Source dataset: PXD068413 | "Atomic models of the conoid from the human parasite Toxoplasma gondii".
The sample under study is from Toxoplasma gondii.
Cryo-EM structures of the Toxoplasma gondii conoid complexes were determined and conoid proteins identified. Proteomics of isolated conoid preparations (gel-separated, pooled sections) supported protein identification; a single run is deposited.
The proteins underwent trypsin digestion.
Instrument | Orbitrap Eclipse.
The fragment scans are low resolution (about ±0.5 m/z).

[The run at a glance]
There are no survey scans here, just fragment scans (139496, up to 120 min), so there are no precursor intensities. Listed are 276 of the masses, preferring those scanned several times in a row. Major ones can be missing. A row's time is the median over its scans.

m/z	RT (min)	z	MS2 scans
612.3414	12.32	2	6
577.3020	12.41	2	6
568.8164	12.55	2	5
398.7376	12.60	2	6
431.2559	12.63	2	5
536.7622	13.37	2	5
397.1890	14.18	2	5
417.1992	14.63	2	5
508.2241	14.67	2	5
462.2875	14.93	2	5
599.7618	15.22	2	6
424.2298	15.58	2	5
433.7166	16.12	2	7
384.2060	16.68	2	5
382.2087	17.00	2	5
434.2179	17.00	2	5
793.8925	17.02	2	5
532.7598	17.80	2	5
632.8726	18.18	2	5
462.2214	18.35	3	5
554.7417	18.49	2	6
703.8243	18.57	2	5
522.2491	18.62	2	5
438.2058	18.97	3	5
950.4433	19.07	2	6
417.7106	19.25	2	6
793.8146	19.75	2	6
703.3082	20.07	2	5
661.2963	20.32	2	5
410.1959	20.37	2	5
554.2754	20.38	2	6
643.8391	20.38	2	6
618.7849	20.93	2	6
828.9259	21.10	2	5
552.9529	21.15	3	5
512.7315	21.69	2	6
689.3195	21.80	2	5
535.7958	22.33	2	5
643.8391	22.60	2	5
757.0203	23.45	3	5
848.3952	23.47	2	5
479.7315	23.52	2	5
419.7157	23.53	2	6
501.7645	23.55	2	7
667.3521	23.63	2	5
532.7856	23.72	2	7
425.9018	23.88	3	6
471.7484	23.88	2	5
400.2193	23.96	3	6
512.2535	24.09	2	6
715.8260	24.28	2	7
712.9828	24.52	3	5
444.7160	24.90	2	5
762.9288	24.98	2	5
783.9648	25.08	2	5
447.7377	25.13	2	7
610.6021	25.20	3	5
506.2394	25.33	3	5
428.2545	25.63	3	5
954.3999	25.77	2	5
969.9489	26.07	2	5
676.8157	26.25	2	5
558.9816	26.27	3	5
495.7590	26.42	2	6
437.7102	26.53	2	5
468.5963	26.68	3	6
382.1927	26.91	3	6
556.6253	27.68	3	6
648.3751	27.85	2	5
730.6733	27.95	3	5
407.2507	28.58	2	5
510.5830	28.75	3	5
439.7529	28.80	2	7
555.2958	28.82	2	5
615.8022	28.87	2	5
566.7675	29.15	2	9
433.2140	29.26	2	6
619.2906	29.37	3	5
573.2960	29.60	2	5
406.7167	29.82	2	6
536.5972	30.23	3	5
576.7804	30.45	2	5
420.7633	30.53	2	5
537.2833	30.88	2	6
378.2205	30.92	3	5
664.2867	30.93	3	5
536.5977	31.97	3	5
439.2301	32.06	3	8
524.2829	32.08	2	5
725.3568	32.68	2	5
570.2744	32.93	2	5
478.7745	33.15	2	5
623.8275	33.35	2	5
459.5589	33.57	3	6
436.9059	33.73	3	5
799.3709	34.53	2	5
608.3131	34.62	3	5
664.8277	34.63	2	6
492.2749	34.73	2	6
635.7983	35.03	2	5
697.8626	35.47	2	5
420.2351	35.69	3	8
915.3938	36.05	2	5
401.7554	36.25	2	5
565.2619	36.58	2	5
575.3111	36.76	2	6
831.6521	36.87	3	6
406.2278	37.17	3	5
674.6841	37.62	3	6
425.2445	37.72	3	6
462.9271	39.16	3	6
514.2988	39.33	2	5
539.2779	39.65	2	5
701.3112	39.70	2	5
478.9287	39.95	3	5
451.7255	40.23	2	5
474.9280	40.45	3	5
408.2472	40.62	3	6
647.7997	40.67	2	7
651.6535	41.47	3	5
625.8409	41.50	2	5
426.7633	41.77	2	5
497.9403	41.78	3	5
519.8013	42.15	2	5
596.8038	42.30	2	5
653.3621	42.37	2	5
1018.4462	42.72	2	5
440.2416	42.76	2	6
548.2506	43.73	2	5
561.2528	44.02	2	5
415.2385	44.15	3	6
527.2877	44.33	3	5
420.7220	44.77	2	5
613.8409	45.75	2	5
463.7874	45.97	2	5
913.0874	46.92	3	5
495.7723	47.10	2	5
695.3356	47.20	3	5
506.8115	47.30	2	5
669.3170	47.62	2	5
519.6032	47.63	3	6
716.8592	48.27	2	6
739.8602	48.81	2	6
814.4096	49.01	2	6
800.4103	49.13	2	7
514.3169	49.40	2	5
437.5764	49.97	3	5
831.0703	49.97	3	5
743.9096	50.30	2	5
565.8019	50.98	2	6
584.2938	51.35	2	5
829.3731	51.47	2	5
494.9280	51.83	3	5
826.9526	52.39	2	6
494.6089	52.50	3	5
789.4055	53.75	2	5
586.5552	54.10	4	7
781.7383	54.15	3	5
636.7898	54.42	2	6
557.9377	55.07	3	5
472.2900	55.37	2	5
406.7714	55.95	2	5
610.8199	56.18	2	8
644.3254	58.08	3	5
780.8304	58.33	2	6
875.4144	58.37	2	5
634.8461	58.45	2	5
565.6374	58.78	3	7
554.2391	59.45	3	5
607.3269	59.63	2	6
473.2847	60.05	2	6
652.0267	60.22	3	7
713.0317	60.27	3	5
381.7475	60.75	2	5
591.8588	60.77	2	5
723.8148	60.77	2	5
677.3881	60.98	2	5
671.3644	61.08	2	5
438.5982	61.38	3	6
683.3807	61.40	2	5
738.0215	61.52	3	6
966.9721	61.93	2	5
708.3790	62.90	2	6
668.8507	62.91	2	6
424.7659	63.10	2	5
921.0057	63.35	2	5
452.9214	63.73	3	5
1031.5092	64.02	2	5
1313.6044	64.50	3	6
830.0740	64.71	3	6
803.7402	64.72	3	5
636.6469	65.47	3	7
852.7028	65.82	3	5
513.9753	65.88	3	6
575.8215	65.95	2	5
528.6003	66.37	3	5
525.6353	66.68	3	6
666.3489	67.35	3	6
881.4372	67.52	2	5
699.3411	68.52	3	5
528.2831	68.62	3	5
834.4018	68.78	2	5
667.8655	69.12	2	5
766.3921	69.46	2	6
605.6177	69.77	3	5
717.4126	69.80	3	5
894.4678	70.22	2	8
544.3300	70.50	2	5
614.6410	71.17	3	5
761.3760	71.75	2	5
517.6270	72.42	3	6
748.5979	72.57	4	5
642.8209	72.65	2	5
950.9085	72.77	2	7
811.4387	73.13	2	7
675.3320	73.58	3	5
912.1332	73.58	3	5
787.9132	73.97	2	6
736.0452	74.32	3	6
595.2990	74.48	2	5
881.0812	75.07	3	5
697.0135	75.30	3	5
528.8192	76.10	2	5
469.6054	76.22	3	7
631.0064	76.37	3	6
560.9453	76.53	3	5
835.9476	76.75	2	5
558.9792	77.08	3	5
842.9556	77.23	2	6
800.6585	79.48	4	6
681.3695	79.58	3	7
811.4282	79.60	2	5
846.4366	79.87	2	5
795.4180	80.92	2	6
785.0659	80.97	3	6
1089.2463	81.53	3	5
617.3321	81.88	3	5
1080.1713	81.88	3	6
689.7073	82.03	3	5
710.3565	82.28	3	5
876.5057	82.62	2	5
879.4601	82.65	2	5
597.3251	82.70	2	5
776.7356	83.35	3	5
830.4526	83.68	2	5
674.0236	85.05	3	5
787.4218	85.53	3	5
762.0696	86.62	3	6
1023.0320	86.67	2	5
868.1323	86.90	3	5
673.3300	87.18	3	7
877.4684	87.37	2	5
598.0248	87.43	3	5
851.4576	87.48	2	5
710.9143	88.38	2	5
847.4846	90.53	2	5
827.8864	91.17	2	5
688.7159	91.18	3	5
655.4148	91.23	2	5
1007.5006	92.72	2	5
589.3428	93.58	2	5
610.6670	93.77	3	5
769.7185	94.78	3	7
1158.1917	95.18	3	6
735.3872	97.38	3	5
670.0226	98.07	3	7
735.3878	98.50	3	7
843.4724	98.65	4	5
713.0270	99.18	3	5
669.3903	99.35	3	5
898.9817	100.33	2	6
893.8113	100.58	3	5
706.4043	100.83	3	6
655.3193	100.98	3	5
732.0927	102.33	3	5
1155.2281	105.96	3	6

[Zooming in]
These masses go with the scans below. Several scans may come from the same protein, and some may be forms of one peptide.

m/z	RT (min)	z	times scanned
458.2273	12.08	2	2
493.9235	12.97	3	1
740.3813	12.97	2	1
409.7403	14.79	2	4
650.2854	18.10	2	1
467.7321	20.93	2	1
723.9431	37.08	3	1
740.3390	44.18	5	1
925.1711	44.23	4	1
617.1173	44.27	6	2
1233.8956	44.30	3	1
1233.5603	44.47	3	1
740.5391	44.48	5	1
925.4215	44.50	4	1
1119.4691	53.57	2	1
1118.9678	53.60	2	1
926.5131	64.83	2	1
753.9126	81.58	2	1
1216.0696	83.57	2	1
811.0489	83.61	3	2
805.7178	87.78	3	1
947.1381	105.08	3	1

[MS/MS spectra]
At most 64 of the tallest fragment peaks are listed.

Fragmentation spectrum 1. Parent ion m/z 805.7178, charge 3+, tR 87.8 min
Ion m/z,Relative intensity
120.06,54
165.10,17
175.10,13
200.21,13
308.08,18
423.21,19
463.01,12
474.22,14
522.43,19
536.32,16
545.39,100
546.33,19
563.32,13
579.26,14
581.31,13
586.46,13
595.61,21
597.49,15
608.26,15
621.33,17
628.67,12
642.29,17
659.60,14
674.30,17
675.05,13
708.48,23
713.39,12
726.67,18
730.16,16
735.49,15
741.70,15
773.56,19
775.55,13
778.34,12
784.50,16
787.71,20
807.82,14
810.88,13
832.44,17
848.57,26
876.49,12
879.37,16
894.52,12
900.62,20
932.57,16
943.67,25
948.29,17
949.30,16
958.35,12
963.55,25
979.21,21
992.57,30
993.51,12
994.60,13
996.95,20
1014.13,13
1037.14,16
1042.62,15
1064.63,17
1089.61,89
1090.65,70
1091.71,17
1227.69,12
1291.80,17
Possible sequences:
- FC(cam)DVVNIFETTPPTWDSMKK [0.99]
Annotated peaks: F immonium = 120.06; b2 = 308.08; b3 = 423.21; b4 = 522.43; y9(2+) = 545.39; y5 = 608.26; b5 = 621.33; b6 = 735.49; y13(2+) = 784.50; b7 = 848.57; y8 = 992.57; y8 M+1 = 993.51; y9 = 1089.61; y9 M+1 = 1090.65; y11 = 1291.80

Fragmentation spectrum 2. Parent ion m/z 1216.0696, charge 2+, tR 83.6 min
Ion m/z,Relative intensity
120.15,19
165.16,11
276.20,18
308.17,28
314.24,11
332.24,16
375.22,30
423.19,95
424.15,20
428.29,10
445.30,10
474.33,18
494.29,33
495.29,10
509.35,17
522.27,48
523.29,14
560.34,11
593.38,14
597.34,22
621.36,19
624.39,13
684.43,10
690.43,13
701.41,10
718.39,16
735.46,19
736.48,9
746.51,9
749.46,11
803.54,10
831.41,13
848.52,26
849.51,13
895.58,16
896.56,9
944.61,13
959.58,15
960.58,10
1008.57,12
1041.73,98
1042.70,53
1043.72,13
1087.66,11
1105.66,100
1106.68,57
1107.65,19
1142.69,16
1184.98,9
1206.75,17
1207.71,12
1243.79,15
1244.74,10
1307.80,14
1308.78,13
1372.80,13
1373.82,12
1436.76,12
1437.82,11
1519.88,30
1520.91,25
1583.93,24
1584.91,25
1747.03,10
Relative to scan 1, the neutral mass is about 15.99 Da heavier. The peaks in common include that scan's b2, b3, b4, b5, b6 and b7. Moved by the same mass: that scan's y5 to 624.39, y8 to 1008.57, y9 to 1105.66, y11 to 1307.80.
Possible sequences:
- FC(cam)DVVNIFETTPPTWDSM(ox)KK [0.99]
Annotated peaks: b2 = 308.17; b3 = 423.19; b3 M+1 = 424.15; a4 = 494.29; y4 = 509.35; b4 = 522.27; b4 M+1 = 523.29; a5 = 593.38; b5 = 621.36; y5 = 624.39; b6-NH3 = 718.39; b6 = 735.46; b6 M+1 = 736.48; b7-NH3 = 831.41; b7 = 848.52; b7 M+1 = 849.51; y8 = 1008.57; y9-H2O = 1087.66; y9 = 1105.66; y9 M+1 = 1106.68; y19(2+) = 1142.69; y10 = 1206.75; y10 M+1 = 1207.71; y11 = 1307.80; y11 M+1 = 1308.78; y12 = 1436.76; y12 M+1 = 1437.82; y13 = 1583.93; y13 M+1 = 1584.91

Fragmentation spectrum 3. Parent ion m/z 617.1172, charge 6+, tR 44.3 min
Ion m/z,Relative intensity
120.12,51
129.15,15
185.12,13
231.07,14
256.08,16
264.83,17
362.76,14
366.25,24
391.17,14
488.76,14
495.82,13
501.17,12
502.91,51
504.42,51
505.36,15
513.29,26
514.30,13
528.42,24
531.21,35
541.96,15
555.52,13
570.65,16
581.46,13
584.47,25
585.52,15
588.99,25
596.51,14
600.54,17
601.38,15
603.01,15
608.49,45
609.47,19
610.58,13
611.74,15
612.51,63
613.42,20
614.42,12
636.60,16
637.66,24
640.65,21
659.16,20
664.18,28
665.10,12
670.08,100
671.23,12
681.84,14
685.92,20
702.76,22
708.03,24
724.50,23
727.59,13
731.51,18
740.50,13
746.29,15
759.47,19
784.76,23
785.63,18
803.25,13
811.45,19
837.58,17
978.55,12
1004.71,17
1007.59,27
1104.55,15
Possible sequences:
- FLHDVFDDDNEDDNPSNTKQESKPVSPVHTDR [0.99]
Annotated peaks: F immonium = 120.12; y4(2+) = 264.83; y6(2+) = 362.76; y3 = 391.17; y9(2+) = 504.42; b4 = 513.29; y4 = 528.42; y16(3+) = 608.49; b5 = 612.51; b5 M+1 = 613.42; y18(3+) = 670.08; y6 = 724.50; b6 = 759.47; y7 = 811.45; y9 = 1007.59; b9 = 1104.55

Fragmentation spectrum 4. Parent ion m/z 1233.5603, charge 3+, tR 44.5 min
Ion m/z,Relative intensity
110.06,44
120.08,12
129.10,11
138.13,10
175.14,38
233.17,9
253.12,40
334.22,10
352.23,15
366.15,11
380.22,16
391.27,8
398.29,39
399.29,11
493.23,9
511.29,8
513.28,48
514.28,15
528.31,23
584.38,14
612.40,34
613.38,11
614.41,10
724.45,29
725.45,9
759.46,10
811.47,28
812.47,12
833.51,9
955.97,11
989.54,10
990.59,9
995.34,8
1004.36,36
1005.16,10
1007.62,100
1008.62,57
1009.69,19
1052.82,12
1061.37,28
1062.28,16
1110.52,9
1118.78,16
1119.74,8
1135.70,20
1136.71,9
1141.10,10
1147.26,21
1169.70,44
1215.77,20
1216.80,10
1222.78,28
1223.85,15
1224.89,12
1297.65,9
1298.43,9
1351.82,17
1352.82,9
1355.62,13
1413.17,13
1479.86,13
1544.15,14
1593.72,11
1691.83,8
Possible sequences:
- FLHDVFDDDNEDDNPSN(deam)TKQESKPVSPVHTDR [0.40]
- FLHDVFDDDNEDDN(deam)PSNTKQESKPVSPVHTDR [0.25]
- FLHDVFDDDNEDDNPSNTKQESKPVSPVHTDR with an M+1 precursor [0.15]
- FLHDVFDDDN(deam)EDDNPSNTKQESKPVSPVHTDR [0.05]
- another sequence or form [0.15]
Annotated peaks under the best match: H immonium = 110.06; F immonium = 120.08; y1 = 175.14; a2 = 233.17; b6(2+) or b3-H2O = 380.22; y3 = 391.27; b3 = 398.29; b3 M+1 = 399.29; y4-NH3 = 511.29; b4 = 513.28; b4 M+1 = 514.28; y4 = 528.31; a5 = 584.38; b5 = 612.40; b5 M+1 = 613.38; y6 = 724.45; y6 M+1 = 725.45; b6 = 759.46; y7 = 811.47; y7 M+1 = 812.47; y17(2+) = 955.97; b8 = 989.54; y18(2+) = 1004.36; y9 = 1007.62; y9 M+1 = 1008.62; b19(2+) = 1110.52; y10 = 1135.70; y10 M+1 = 1136.71; y30(3+) = 1147.26; y11 = 1222.78; y11 M+1 = 1223.85; y23(2+) = 1298.43; y12 = 1351.82; y12 M+1 = 1352.82; y24(2+) = 1355.62; y25(2+) = 1413.17; y13 = 1479.86; y27(2+) = 1544.15; y28(2+) = 1593.72

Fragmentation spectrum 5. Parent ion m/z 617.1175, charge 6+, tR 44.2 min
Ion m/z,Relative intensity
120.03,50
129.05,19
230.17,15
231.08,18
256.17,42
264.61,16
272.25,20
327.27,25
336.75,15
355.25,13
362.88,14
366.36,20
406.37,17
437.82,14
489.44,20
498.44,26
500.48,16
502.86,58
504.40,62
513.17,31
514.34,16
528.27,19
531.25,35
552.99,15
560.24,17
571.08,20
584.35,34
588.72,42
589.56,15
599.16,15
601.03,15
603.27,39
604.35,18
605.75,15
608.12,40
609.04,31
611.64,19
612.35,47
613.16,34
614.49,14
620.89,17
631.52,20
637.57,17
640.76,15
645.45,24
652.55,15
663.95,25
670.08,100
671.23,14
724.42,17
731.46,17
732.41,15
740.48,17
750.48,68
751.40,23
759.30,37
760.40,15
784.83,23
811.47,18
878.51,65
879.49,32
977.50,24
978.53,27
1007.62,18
Same precursor as scan 3 and at about the same time. Shared peaks include scan 3's b6, y4, y4(2+), y6, y6(2+), y7, y9 and y9(2+).
Possible sequences:
- FLHDVFDDDNEDDNPSNTKQESKPVSPVHTDR [0.99]
Annotated peaks: F immonium = 120.03; y4(2+) = 264.61; y6(2+) = 362.88; y7(2+) = 406.37; b7(2+) = 437.82; y9(2+) = 504.40; b4 = 513.17; y4 = 528.27; b9(2+) = 552.99; b5 = 612.35; y17(3+) = 637.57; y6 = 724.42; b6 = 759.30; b6 M+1 = 760.40; y7 = 811.47; y9 = 1007.62

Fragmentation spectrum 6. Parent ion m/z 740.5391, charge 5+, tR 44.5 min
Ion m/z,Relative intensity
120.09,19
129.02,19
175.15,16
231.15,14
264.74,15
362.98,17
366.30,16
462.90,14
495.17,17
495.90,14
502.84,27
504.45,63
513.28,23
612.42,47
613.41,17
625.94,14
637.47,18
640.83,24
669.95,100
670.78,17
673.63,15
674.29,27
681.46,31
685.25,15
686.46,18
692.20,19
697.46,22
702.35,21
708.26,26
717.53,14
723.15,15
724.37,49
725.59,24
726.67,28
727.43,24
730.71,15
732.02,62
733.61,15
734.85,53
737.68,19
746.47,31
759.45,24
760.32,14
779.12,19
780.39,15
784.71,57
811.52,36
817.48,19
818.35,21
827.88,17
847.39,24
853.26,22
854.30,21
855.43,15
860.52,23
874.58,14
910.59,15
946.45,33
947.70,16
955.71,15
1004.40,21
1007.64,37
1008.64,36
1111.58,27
Possible sequences:
- FLHDVFDDDNEDDNPSNTKQESKPVSPVHTDR with an M+1 precursor [0.95]
Annotated peaks: F immonium = 120.09; y1 = 175.15; y4(2+) = 264.74; y6(2+) = 362.98; y9(2+) = 504.45; b4 = 513.28; b5 = 612.42; b5 M+1 = 613.41; y18(3+) = 669.95; b11(2+) = 674.29; y6 = 724.37; b12(2+) = 732.02; y20(3+) = 746.47; b6 = 759.45; b6 M+1 = 760.32; y21(3+) = 784.71; y7 = 811.52; b7 = 874.58; y8 = 910.59; y17(2+) = 955.71; y18(2+) = 1004.40; y9 = 1007.64

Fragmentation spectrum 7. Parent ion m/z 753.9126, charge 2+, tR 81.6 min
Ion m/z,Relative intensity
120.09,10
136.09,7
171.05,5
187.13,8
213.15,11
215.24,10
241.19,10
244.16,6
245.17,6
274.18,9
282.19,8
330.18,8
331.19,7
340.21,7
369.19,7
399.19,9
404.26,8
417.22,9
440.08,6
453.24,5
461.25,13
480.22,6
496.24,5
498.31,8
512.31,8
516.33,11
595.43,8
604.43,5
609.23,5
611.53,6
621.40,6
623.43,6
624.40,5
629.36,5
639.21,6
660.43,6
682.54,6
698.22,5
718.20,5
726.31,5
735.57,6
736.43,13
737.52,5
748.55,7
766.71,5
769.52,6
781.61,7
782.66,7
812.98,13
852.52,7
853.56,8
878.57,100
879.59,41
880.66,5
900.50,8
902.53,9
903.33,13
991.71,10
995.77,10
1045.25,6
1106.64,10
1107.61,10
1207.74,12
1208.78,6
Possible sequences:
- VSLTDIPVSFATTR [0.99]
Annotated peaks: F immonium = 120.09; b2 = 187.13; b3-H2O = 282.19; b5-H2O = 498.31; b5 = 516.33; y5 = 595.43; y11(2+) = 604.43; b6-H2O = 611.53; b6 = 629.36; y6 = 682.54; y7 = 781.61; y8 = 878.57; y8 M+1 = 879.59; y9 = 991.71; y10 = 1106.64; y11 = 1207.74; y11 M+1 = 1208.78

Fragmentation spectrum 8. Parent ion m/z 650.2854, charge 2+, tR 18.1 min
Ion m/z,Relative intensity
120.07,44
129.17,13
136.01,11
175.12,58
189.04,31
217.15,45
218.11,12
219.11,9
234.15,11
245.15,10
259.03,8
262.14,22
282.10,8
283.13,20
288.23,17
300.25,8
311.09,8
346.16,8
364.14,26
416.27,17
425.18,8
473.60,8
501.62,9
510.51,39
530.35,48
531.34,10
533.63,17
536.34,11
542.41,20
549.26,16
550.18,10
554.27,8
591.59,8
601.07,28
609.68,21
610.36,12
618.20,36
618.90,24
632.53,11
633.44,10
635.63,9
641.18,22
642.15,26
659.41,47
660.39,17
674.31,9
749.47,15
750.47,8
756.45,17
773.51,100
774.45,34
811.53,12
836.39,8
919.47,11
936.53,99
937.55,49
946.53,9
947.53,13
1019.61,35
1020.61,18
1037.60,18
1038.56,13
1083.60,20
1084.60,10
Possible sequences:
- SEM(ox)YNENQLR [0.99]
Annotated peaks: Y immonium = 136.01; y1 = 175.12; a2 = 189.04; b2 = 217.15; y2 = 288.23; b3-H2O = 346.16; b3 = 364.14; y3 = 416.27; y4 = 530.35; y4 M+1 = 531.34; y8(2+) = 542.41; y5 = 659.41; y5 M+1 = 660.39; y6-NH3 = 756.45; y6 = 773.51; y6 M+1 = 774.45; y7-NH3 = 919.47; y7 = 936.53; y7 M+1 = 937.55; y8 = 1083.60; y8 M+1 = 1084.60

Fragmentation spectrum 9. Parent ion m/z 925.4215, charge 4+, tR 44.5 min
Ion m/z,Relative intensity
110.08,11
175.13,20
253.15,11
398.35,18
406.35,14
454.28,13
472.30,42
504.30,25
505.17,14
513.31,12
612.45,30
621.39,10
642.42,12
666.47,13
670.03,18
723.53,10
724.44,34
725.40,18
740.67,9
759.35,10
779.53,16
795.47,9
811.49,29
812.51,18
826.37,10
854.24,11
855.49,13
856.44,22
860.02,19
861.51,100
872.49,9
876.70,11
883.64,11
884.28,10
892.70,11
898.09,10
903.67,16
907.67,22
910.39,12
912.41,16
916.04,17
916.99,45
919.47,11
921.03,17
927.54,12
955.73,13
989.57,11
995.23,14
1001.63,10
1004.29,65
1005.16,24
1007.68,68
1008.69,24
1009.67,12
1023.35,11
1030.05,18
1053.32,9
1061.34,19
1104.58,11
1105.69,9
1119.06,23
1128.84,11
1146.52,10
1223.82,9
Possible sequences:
- FLHDVFDDDNEDDNPSNTKQ(deam)ESKPVSPVHTDR [0.40]
- FLHDVFDDDNEDDNPSNTKQESKPVSPVHTDR with an M+1 precursor [0.25]
- FLHDVFDDDNEDDNPSN(deam)TKQESKPVSPVHTDR [0.20]
- FLHDVFDDDNEDDN(deam)PSNTKQESKPVSPVHTDR [0.10]
Annotated peaks under the best match: H immonium = 110.08; y1 = 175.13; b3 = 398.35; y7(2+) = 406.35; b4 = 513.31; b5 = 612.45; y6 = 724.44; y6 M+1 = 725.40; y7 = 811.49; y7 M+1 = 812.51; y15(2+) or b22(3+) = 855.49; b7-H2O = 856.44; y16(2+) = 912.41; precursor-H2O(4+) = 921.03; b8 = 989.57; y18(2+) = 1004.29; y9 = 1007.68; y9 M+1 = 1008.69; b9 = 1104.58; b9 M+1 = 1105.69; y20(2+) = 1119.06

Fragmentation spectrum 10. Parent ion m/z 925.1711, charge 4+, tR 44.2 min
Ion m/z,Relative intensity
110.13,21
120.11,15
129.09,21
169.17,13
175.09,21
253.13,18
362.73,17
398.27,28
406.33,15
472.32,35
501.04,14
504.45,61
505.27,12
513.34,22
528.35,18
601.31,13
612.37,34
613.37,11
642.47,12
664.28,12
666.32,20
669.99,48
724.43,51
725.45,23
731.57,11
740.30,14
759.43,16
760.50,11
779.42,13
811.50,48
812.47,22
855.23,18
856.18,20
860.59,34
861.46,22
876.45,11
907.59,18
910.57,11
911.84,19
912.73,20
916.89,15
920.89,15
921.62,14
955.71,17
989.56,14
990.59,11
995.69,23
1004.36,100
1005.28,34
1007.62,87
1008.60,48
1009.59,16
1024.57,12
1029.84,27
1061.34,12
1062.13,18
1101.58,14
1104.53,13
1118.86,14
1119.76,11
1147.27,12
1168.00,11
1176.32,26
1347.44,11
Same neutral mass as scan 3, in a different charge state and at about the same time. Shared peaks include scan 3's b9, y4, y6, y6(2+), y7, y9, y9(2+) and y18(3+).
Possible sequences:
- FLHDVFDDDNEDDNPSNTKQESKPVSPVHTDR [0.99]
Annotated peaks: H immonium = 110.13; F immonium = 120.11; y1 = 175.09; y6(2+) = 362.73; b3 = 398.27; y7(2+) = 406.33; y9(2+) = 504.45; b4 = 513.34; y4 = 528.35; b5 = 612.37; b5 M+1 = 613.37; y18(3+) = 669.99; y6 = 724.43; y6 M+1 = 725.45; b6 = 759.43; y7 = 811.50; y7 M+1 = 812.47; y15(2+) or b22(3+) = 855.23; y8 = 910.57; precursor-H2O(4+) = 920.89; y17(2+) = 955.71; b8 or y9-H2O = 989.56; y18(2+) = 1004.36; y9 = 1007.62; y9 M+1 = 1008.60; y27(3+) = 1029.84; y19(2+) = 1061.34; b9 = 1104.53; y20(2+) = 1118.86; y21(2+) = 1176.32

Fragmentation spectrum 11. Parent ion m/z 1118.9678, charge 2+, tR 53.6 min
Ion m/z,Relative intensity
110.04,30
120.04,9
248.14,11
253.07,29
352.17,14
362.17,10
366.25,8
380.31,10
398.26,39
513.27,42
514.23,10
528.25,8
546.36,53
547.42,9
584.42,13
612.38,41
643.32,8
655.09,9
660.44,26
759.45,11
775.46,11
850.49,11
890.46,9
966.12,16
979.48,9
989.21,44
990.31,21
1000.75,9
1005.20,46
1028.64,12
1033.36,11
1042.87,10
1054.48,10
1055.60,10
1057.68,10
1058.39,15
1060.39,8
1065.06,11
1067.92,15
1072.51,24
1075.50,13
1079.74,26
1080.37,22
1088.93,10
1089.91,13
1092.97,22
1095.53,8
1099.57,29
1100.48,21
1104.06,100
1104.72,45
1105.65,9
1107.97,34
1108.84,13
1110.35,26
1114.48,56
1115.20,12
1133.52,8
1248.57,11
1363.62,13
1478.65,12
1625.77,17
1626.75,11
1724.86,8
Compared with scan 10, this peptide measures about 1460.73 Da lighter. The peaks in common include scan 10's b3, b4, b5, b6 and b9.
Possible sequences:
- FLHDVFDDDNEDDNPSNTK [0.99]
Annotated peaks: H immonium = 110.04; y2 = 248.14; y3 = 362.17; b3-H2O = 380.31; b3 = 398.26; b4 = 513.27; b4 M+1 = 514.23; y5-H2O = 528.25; y5 = 546.36; y5 M+1 = 547.42; a5 = 584.42; b5 = 612.38; y6-NH3 = 643.32; y6 = 660.44; b6 = 759.45; y7 = 775.46; y8 = 890.46; y17(2+) or b8 = 989.21; b9 = 1104.72; b9 M+1 = 1105.65; precursor-H2O(2+) = 1110.35; y10 = 1133.52; y11 = 1248.57; y12 = 1363.62; y13 = 1478.65; y14 = 1625.77; y14 M+1 = 1626.75; y15 = 1724.86

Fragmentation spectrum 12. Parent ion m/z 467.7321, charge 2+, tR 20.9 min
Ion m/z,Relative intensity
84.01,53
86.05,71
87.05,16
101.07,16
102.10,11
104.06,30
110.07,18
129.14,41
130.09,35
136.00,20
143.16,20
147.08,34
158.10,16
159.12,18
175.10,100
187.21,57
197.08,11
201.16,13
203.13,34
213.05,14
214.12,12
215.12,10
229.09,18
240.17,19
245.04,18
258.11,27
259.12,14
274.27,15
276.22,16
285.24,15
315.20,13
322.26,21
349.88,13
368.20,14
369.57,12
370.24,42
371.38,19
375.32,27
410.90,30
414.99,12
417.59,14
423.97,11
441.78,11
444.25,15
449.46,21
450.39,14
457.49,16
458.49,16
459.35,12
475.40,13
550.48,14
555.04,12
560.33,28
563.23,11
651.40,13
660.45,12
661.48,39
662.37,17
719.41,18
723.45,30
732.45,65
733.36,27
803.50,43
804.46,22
Possible sequences:
- MAATWQAR [0.98]
Annotated peaks: y1-NH3 = 158.10; W immonium = 159.12; a2 or y1 = 175.10; b2 = 203.13; b3 = 274.27; b4 = 375.32; y4 = 560.33; y5 = 661.48; y5 M+1 = 662.37; y6 = 732.45; y6 M+1 = 733.36; y7 = 803.50; y7 M+1 = 804.46

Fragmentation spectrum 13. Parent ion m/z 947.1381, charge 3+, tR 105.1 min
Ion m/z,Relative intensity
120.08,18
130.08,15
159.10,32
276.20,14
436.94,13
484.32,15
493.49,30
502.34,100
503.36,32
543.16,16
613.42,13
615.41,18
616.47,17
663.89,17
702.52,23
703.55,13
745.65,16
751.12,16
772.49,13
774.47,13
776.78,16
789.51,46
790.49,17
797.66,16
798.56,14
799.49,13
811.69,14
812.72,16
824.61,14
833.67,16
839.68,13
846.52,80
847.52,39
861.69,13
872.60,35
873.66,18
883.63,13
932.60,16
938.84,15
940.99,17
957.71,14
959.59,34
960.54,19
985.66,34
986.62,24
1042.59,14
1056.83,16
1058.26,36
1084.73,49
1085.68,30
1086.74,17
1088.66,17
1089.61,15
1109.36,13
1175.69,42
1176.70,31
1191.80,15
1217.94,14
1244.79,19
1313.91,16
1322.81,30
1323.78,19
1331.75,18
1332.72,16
Possible sequences:
- VLDRYPQLVC(cam)SWFSEIGSSLPEEK [0.99]
Annotated peaks: F immonium = 120.08; W immonium = 159.10; y2 = 276.20; b7(2+) = 436.94; b4 or y4-H2O = 484.32; b8(2+) = 493.49; y4 = 502.34; y4 M+1 = 503.36; b9(2+) = 543.16; y5 = 615.41; y6 = 702.52; y6 M+1 = 703.55; y7-NH3 = 772.49; y7 = 789.51; y7 M+1 = 790.49; y8 = 846.52; y8 M+1 = 847.52; b7 = 872.60; b7 M+1 = 873.66; b15(2+) = 940.99; y9 = 959.59; y9 M+1 = 960.54; b8 = 985.66; b8 M+1 = 986.62; b9 = 1084.73; b9 M+1 = 1085.68; y10 = 1088.66; y10 M+1 = 1089.61; y11 = 1175.69; y11 M+1 = 1176.70; b10 = 1244.79; y12 = 1322.81; y12 M+1 = 1323.78; b11 = 1331.75; b11 M+1 = 1332.72

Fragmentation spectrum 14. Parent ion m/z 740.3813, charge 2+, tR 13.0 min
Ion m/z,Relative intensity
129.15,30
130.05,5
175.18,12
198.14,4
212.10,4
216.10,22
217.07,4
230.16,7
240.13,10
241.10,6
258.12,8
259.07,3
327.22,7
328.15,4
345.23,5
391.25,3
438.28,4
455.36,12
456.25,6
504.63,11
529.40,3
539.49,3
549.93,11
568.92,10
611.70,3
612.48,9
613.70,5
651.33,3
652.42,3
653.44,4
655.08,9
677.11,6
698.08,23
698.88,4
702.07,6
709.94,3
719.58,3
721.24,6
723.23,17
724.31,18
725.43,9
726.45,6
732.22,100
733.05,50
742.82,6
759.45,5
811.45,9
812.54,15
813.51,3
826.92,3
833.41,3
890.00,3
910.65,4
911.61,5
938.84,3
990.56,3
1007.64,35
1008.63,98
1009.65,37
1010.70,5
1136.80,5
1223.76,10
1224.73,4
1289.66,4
Against scan 10, this peptide measures about 2217.91 Da lighter. Shared peaks include scan 10's y1, y6, y7, y8, y9 and y9(2+).
Possible sequences:
- QESKPVSPVHTDR [0.99]
Annotated peaks: y1 = 175.18; a2 = 230.16; b2-H2O = 240.13; b2 = 258.12; b3-H2O = 327.22; b3 = 345.23; y3 = 391.25; b4-H2O = 455.36; y9(2+) = 504.63; b6-H2O = 651.33; y6 = 724.31; y6 M+1 = 725.43; precursor-NH3(2+) = 732.22; y7 = 811.45; y8 = 910.65; y9-NH3 = 990.56; y9 = 1007.64

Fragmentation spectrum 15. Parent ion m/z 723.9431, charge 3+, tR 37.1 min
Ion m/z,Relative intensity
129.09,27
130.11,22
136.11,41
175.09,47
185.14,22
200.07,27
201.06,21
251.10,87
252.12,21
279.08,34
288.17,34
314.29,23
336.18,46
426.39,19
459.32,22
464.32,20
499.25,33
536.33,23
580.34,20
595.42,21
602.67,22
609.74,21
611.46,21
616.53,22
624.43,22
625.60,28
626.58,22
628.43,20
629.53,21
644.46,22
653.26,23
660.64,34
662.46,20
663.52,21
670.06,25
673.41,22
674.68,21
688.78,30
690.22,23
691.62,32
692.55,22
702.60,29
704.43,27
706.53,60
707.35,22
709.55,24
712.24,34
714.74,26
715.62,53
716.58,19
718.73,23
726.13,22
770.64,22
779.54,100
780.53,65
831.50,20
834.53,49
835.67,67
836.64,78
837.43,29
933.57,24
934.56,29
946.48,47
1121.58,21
Possible sequences:
- DYGYIGGC(cam)YEC(cam)NHC(cam)SGEK with an M+1 precursor [0.90]
Annotated peaks: y1-H2O = 129.09; Y immonium = 136.11; a2 = 251.10; b2 = 279.08; b3 = 336.18; b4 = 499.25; y5 = 580.34; b11(2+) = 670.06; y13(2+) = 779.54; y7 = 831.50; y14(2+) = 835.67

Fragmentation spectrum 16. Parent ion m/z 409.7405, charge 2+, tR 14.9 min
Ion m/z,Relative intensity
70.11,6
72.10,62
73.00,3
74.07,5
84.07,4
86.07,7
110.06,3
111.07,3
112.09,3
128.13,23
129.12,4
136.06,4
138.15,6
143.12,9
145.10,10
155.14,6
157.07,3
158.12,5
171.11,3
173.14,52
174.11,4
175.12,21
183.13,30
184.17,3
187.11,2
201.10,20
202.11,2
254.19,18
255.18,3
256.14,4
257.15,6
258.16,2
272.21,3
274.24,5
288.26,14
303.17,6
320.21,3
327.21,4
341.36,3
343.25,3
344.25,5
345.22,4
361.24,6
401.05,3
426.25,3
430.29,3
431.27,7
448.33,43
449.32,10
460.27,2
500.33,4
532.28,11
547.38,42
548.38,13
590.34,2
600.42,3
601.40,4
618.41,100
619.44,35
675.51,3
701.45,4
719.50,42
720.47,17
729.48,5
Possible sequences:
- VTAVSSVR [0.99]
Annotated peaks: y1-NH3 = 158.12; a2 = 173.14; y1 = 175.12; b2-H2O = 183.13; b2 = 201.10; b3-H2O = 254.19; b3 = 272.21; y2 = 274.24; y3-NH3 = 344.25; y3 = 361.24; y4-NH3 = 431.27; y4 = 448.33; y4 M+1 = 449.32; y5 = 547.38; y5 M+1 = 548.38; y6-H2O = 600.42; y6-NH3 = 601.40; y6 = 618.41; y6 M+1 = 619.44; y7-H2O = 701.45; y7 = 719.50; y7 M+1 = 720.47

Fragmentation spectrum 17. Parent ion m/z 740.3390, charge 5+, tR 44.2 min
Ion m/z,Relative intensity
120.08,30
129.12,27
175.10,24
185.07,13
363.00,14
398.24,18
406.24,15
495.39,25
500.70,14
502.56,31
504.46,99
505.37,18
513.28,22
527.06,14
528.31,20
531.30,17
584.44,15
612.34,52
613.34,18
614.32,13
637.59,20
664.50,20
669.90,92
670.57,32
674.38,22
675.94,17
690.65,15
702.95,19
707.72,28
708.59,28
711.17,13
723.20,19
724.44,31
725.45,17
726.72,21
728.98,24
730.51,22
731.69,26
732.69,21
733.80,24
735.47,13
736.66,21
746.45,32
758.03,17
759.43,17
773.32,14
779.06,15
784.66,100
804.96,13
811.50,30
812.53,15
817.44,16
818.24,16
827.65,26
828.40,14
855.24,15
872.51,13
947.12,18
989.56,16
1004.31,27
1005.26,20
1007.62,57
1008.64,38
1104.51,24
Same neutral mass as scan 3, in a different charge state and at about the same time. Recurring here: that scan's b6, b9, y4, y6, y7, y9, y9(2+) and y18(3+).
Possible sequences:
- FLHDVFDDDNEDDNPSNTKQESKPVSPVHTDR [0.99]
Annotated peaks: F immonium = 120.08; y1 = 175.10; b3 = 398.24; y7(2+) = 406.24; y9(2+) = 504.46; b4 = 513.28; y4 = 528.31; b5 = 612.34; b5 M+1 = 613.34; y18(3+) = 669.90; b11(2+) = 674.38; y6 = 724.44; y6 M+1 = 725.45; y20(3+) = 746.45; b6 = 759.43; y21(3+) = 784.66; y7 = 811.50; y7 M+1 = 812.53; y15(2+) or b22(3+) = 855.24; b8 or y9-H2O = 989.56; y18(2+) = 1004.31; y9 = 1007.62; y9 M+1 = 1008.64; b9 = 1104.51

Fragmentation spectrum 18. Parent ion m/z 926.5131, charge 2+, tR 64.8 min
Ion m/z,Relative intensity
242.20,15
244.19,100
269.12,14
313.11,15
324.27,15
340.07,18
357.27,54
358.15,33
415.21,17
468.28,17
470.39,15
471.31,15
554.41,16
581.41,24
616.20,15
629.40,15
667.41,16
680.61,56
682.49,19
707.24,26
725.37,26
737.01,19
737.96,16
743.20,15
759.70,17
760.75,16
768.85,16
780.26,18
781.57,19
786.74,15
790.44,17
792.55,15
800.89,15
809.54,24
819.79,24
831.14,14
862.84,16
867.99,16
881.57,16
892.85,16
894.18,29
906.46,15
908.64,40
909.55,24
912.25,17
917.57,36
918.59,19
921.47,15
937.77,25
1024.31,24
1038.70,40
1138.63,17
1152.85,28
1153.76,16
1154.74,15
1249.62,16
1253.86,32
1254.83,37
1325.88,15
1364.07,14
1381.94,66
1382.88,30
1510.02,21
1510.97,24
Possible sequences:
- AALSGAGATNTQEPLLLPK [0.99]
Annotated peaks: y2 = 244.19; y3 = 357.27; y4 = 470.39; b6 = 471.31; b8-H2O = 581.41; y6 = 680.61; b9-H2O = 682.49; y7-NH3 = 792.55; y7 = 809.54; precursor-H2O(2+) = 917.57; y8 = 937.77; y9 = 1038.70; y10 = 1152.85; y10 M+1 = 1153.76; y11 = 1253.86; y13 = 1381.94; y15 = 1510.02; y15 M+1 = 1510.97

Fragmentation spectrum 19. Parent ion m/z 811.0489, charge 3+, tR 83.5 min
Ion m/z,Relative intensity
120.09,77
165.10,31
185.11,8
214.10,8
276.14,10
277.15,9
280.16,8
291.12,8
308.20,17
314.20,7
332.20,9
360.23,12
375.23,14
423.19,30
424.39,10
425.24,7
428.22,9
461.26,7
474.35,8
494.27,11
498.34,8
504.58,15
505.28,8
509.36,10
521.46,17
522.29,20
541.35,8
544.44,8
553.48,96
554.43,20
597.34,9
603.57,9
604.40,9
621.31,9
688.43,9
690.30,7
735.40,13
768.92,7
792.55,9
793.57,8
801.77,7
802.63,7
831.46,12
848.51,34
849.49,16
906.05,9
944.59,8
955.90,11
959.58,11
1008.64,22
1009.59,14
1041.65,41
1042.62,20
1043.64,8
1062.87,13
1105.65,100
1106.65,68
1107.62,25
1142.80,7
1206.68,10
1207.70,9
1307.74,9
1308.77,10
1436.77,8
The same neutral mass as scan 2, at another charge and at about the same time. The peaks in common include that scan's b7, y4, y8, y9, y10, y11, y12 and y19(2+).
Possible sequences:
- FC(cam)DVVNIFETTPPTWDSM(ox)KK [0.99]
Annotated peaks: F immonium = 120.09; a2 = 280.16; b2-NH3 = 291.12; b2 = 308.20; b3 = 423.19; b3 M+1 = 424.39; a4 = 494.27; b8(2+) = 498.34; y4 = 509.36; b4 = 522.29; y9(2+) = 553.48; b5 = 621.31; b6 = 735.40; y13(2+) or y6-H2O = 792.55; b7-NH3 = 831.46; b7 = 848.51; b7 M+1 = 849.49; y15(2+) = 906.05; y16(2+) = 955.90; y8 = 1008.64; y8 M+1 = 1009.59; y18(2+) = 1062.87; y9 = 1105.65; y9 M+1 = 1106.65; y19(2+) = 1142.80; y10 = 1206.68; y10 M+1 = 1207.70; y11 = 1307.74; y12 = 1436.77

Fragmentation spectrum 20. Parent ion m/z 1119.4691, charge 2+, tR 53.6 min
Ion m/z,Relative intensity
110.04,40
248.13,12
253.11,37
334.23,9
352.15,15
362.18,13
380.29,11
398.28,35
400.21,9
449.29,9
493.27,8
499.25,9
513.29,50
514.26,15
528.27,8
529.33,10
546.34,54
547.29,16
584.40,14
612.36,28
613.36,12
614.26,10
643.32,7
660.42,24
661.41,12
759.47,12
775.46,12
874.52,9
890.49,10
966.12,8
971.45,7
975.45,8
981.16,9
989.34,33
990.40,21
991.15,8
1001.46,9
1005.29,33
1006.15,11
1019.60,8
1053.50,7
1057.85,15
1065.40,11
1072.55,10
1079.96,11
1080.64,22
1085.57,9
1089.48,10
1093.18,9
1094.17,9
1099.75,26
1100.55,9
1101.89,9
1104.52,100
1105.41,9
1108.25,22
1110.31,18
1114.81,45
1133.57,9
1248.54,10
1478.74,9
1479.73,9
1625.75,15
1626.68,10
Possible sequences:
- FLHDVFDDDNEDDNPSNTK with an M+1 precursor [0.99]
Annotated peaks: H immonium = 110.04; y2 = 248.13; y3 = 362.18; b3-H2O = 380.29; b3 = 398.28; y4 = 449.29; b4 = 513.29; b4 M+1 = 514.26; y5-H2O = 528.27; y5-NH3 = 529.33; y5 = 546.34; y5 M+1 = 547.29; a5 = 584.40; b5 = 612.36; b5 M+1 = 613.36; y6-NH3 = 643.32; y6 = 660.42; y6 M+1 = 661.41; b6 = 759.47; y7 = 775.46; b7 = 874.52; y8 = 890.49; b8-H2O = 971.45; b8 or y17(2+) = 989.34; y9-H2O = 1001.46; y9 = 1019.60; b9 = 1104.52; b9 M+1 = 1105.41; precursor-H2O(2+) = 1110.31; y10 = 1133.57; y11 = 1248.54; y13 = 1478.74; y13 M+1 = 1479.73; y14 = 1625.75; y14 M+1 = 1626.68

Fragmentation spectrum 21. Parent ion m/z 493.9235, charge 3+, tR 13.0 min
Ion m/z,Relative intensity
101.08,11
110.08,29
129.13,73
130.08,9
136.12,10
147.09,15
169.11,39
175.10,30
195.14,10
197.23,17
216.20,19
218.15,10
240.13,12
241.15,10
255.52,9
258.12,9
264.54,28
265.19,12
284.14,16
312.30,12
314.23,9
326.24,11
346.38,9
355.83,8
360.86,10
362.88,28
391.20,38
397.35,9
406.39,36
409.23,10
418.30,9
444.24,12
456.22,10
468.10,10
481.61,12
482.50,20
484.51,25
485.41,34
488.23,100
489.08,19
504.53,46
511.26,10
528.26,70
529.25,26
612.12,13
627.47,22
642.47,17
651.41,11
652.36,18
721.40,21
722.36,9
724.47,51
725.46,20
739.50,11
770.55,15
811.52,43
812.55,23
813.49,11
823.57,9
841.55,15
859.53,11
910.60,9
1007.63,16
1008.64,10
The same neutral mass as scan 14, at another charge and at about the same time. Shared peaks include scan 14's b2, y1, y3, y6, y7, y8, y9 and y9(2+).
Possible sequences:
- QESKPVSPVHTDR [0.99]
Annotated peaks: a1 = 101.08; H immonium = 110.08; y1 = 175.10; b2-H2O = 240.13; b2 = 258.12; y5(2+) = 314.23; y6(2+) = 362.88; y3 = 391.20; y7(2+) = 406.39; b4-NH3 or y8(2+) = 456.22; precursor-H2O(3+) = 488.23; y9(2+) = 504.53; y4-NH3 = 511.26; y4 = 528.26; y4 M+1 = 529.25; y11(2+) = 612.12; y5 = 627.47; y6 = 724.47; y6 M+1 = 725.46; y7 = 811.52; y7 M+1 = 812.55; y8 = 910.60; y9 = 1007.63; y9 M+1 = 1008.64

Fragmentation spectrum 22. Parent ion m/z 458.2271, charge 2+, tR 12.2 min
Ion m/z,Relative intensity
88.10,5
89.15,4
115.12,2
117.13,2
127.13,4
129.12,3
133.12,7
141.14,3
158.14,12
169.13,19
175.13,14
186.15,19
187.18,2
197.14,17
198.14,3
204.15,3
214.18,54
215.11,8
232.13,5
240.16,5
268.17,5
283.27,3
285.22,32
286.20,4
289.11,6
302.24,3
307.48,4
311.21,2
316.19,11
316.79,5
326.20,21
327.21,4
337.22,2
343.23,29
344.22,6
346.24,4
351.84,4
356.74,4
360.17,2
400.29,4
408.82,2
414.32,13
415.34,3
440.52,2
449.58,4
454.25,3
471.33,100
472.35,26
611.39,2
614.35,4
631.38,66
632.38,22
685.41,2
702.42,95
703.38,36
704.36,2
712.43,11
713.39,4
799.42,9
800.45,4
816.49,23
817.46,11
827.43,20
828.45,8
Possible sequences:
- VNAC(cam)GAPAR [0.99]
Annotated peaks: y1-NH3 = 158.14; y1 = 175.13; a2 = 186.15; b2-NH3 = 197.14; b2 = 214.18; b3-NH3 = 268.17; b3 = 285.22; y6(2+) = 316.19; y3-NH3 = 326.20; y3 = 343.23; y4 = 414.32; y4 M+1 = 415.34; y5 = 471.33; y5 M+1 = 472.35; y6-NH3 = 614.35; y6 = 631.38; y6 M+1 = 632.38; y7-NH3 = 685.41; y7 = 702.42; y7 M+1 = 703.38; y8-NH3 = 799.42; y8-NH3 M+1 = 800.45; y8 = 816.49; y8 M+1 = 817.46

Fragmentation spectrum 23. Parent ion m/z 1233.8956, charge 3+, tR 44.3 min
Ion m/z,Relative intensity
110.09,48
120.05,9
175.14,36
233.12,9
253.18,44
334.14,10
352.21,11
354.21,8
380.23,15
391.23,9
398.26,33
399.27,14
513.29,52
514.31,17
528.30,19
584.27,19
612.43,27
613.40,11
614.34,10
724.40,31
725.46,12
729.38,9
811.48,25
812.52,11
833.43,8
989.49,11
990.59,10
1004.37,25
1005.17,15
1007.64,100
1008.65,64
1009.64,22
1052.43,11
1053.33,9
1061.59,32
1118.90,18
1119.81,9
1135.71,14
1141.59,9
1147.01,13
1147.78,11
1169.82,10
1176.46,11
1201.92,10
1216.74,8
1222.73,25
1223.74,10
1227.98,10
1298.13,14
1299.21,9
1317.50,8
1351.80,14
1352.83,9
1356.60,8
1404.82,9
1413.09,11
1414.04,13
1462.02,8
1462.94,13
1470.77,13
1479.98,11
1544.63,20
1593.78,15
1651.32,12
Possible sequences:
- FLHDVFDDDNEDDNPSN(deam)TKQESKPVSPVHTDR with an M+1 precursor [0.55]
- FLHDVFDDDNEDDN(deam)PSNTKQESKPVSPVHTDR with an M+1 precursor [0.25]
- FLHDVFDDDNEDDNPSNTKQ(deam)ESKPVSPVHTDR with an M+1 precursor [0.10]
Annotated peaks under the best match: H immonium = 110.09; F immonium = 120.05; y1 = 175.14; b6(2+) or b3-H2O = 380.23; y3 = 391.23; b3 = 398.26; b4 = 513.29; b4 M+1 = 514.31; y4 = 528.30; b5 = 612.43; b5 M+1 = 613.40; y6 = 724.40; y6 M+1 = 725.46; y7 = 811.48; y7 M+1 = 812.52; b8 = 989.49; y9 = 1007.64; y9 M+1 = 1008.65; y19(2+) = 1061.59; y10 = 1135.71; y30(3+) = 1147.01; y21(2+) = 1176.46; y11 = 1222.73; y11 M+1 = 1223.74; precursor-H2O(3+) = 1227.98; y23(2+) = 1298.13; y12 = 1351.80; y12 M+1 = 1352.83; y25(2+) = 1413.09; y26(2+) = 1470.77; y27(2+) = 1544.63; y28(2+) = 1593.78; y29(2+) = 1651.32

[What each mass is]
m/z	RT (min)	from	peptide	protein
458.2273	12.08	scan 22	VNAC(cam)GAPAR	Alpha-galactosidase (A0A7J6KDS8)
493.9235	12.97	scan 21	QESKPVSPVHTDR	Alpha-galactosidase (A0A7J6KDS8)
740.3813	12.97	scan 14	QESKPVSPVHTDR	Alpha-galactosidase (A0A7J6KDS8)
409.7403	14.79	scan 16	VTAVSSVR	Alpha-galactosidase (A0A7J6KDS8)
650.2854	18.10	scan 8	SEM(ox)YNENQLR	Alpha-galactosidase (A0A7J6KDS8)
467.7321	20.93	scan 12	MAATWQAR	Alpha-galactosidase (A0A7J6KDS8)
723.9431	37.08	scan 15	DYGYIGGC(cam)YEC(cam)NHC(cam)SGEK with an M+1 precursor	CPC1
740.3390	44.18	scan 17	FLHDVFDDDNEDDNPSNTKQESKPVSPVHTDR	Alpha-galactosidase (A0A7J6KDS8)
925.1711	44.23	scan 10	FLHDVFDDDNEDDNPSNTKQESKPVSPVHTDR	Alpha-galactosidase (A0A7J6KDS8)
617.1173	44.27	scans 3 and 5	FLHDVFDDDNEDDNPSNTKQESKPVSPVHTDR	Alpha-galactosidase (A0A7J6KDS8)
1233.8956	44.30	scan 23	FLHDVFDDDNEDDNPSN(deam)TKQESKPVSPVHTDR with an M+1 precursor (uncertain)	Alpha-galactosidase (A0A7J6KDS8)
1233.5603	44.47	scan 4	FLHDVFDDDNEDDNPSN(deam)TKQESKPVSPVHTDR (uncertain)	Alpha-galactosidase (A0A7J6KDS8)
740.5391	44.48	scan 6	FLHDVFDDDNEDDNPSNTKQESKPVSPVHTDR with an M+1 precursor	Alpha-galactosidase (A0A7J6KDS8)
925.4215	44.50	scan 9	FLHDVFDDDNEDDNPSNTKQ(deam)ESKPVSPVHTDR (modification uncertain)	Alpha-galactosidase (A0A7J6KDS8)
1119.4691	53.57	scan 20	FLHDVFDDDNEDDNPSNTK with an M+1 precursor	Alpha-galactosidase (A0A7J6KDS8)
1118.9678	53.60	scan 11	FLHDVFDDDNEDDNPSNTK	Alpha-galactosidase (A0A7J6KDS8)
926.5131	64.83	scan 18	AALSGAGATNTQEPLLLPK	CPC1
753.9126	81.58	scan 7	VSLTDIPVSFATTR	CPC1
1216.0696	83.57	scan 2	FC(cam)DVVNIFETTPPTWDSM(ox)KK	Alpha-galactosidase (A0A7J6KDS8)
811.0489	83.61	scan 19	FC(cam)DVVNIFETTPPTWDSM(ox)KK	Alpha-galactosidase (A0A7J6KDS8)
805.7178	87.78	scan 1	FC(cam)DVVNIFETTPPTWDSMKK	Alpha-galactosidase (A0A7J6KDS8)
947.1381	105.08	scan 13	VLDRYPQLVC(cam)SWFSEIGSSLPEEK	Alpha-galactosidase (A0A7J6KDS8)

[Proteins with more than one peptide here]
- Scans 1, 2, 3, 4, 5, 6, 8, 9, 10, 11, 12, 13, 14, 16, 17, 19, 20, 21, 22 and 23: 9 peptides of Alpha-galactosidase (TGRH88_003420, A0A7J6KDS8). These scans cover residues 71-102, 116-125, 225-233, 250-273 and 289-324 of its 747 residues.
- Scans 7, 15 and 18: 3 peptides of Dipeptidyl peptidase 1 (CPC1, A0A125YXF9). These scans cover residues 96-109, 399-417 and 578-595 of its 733 residues.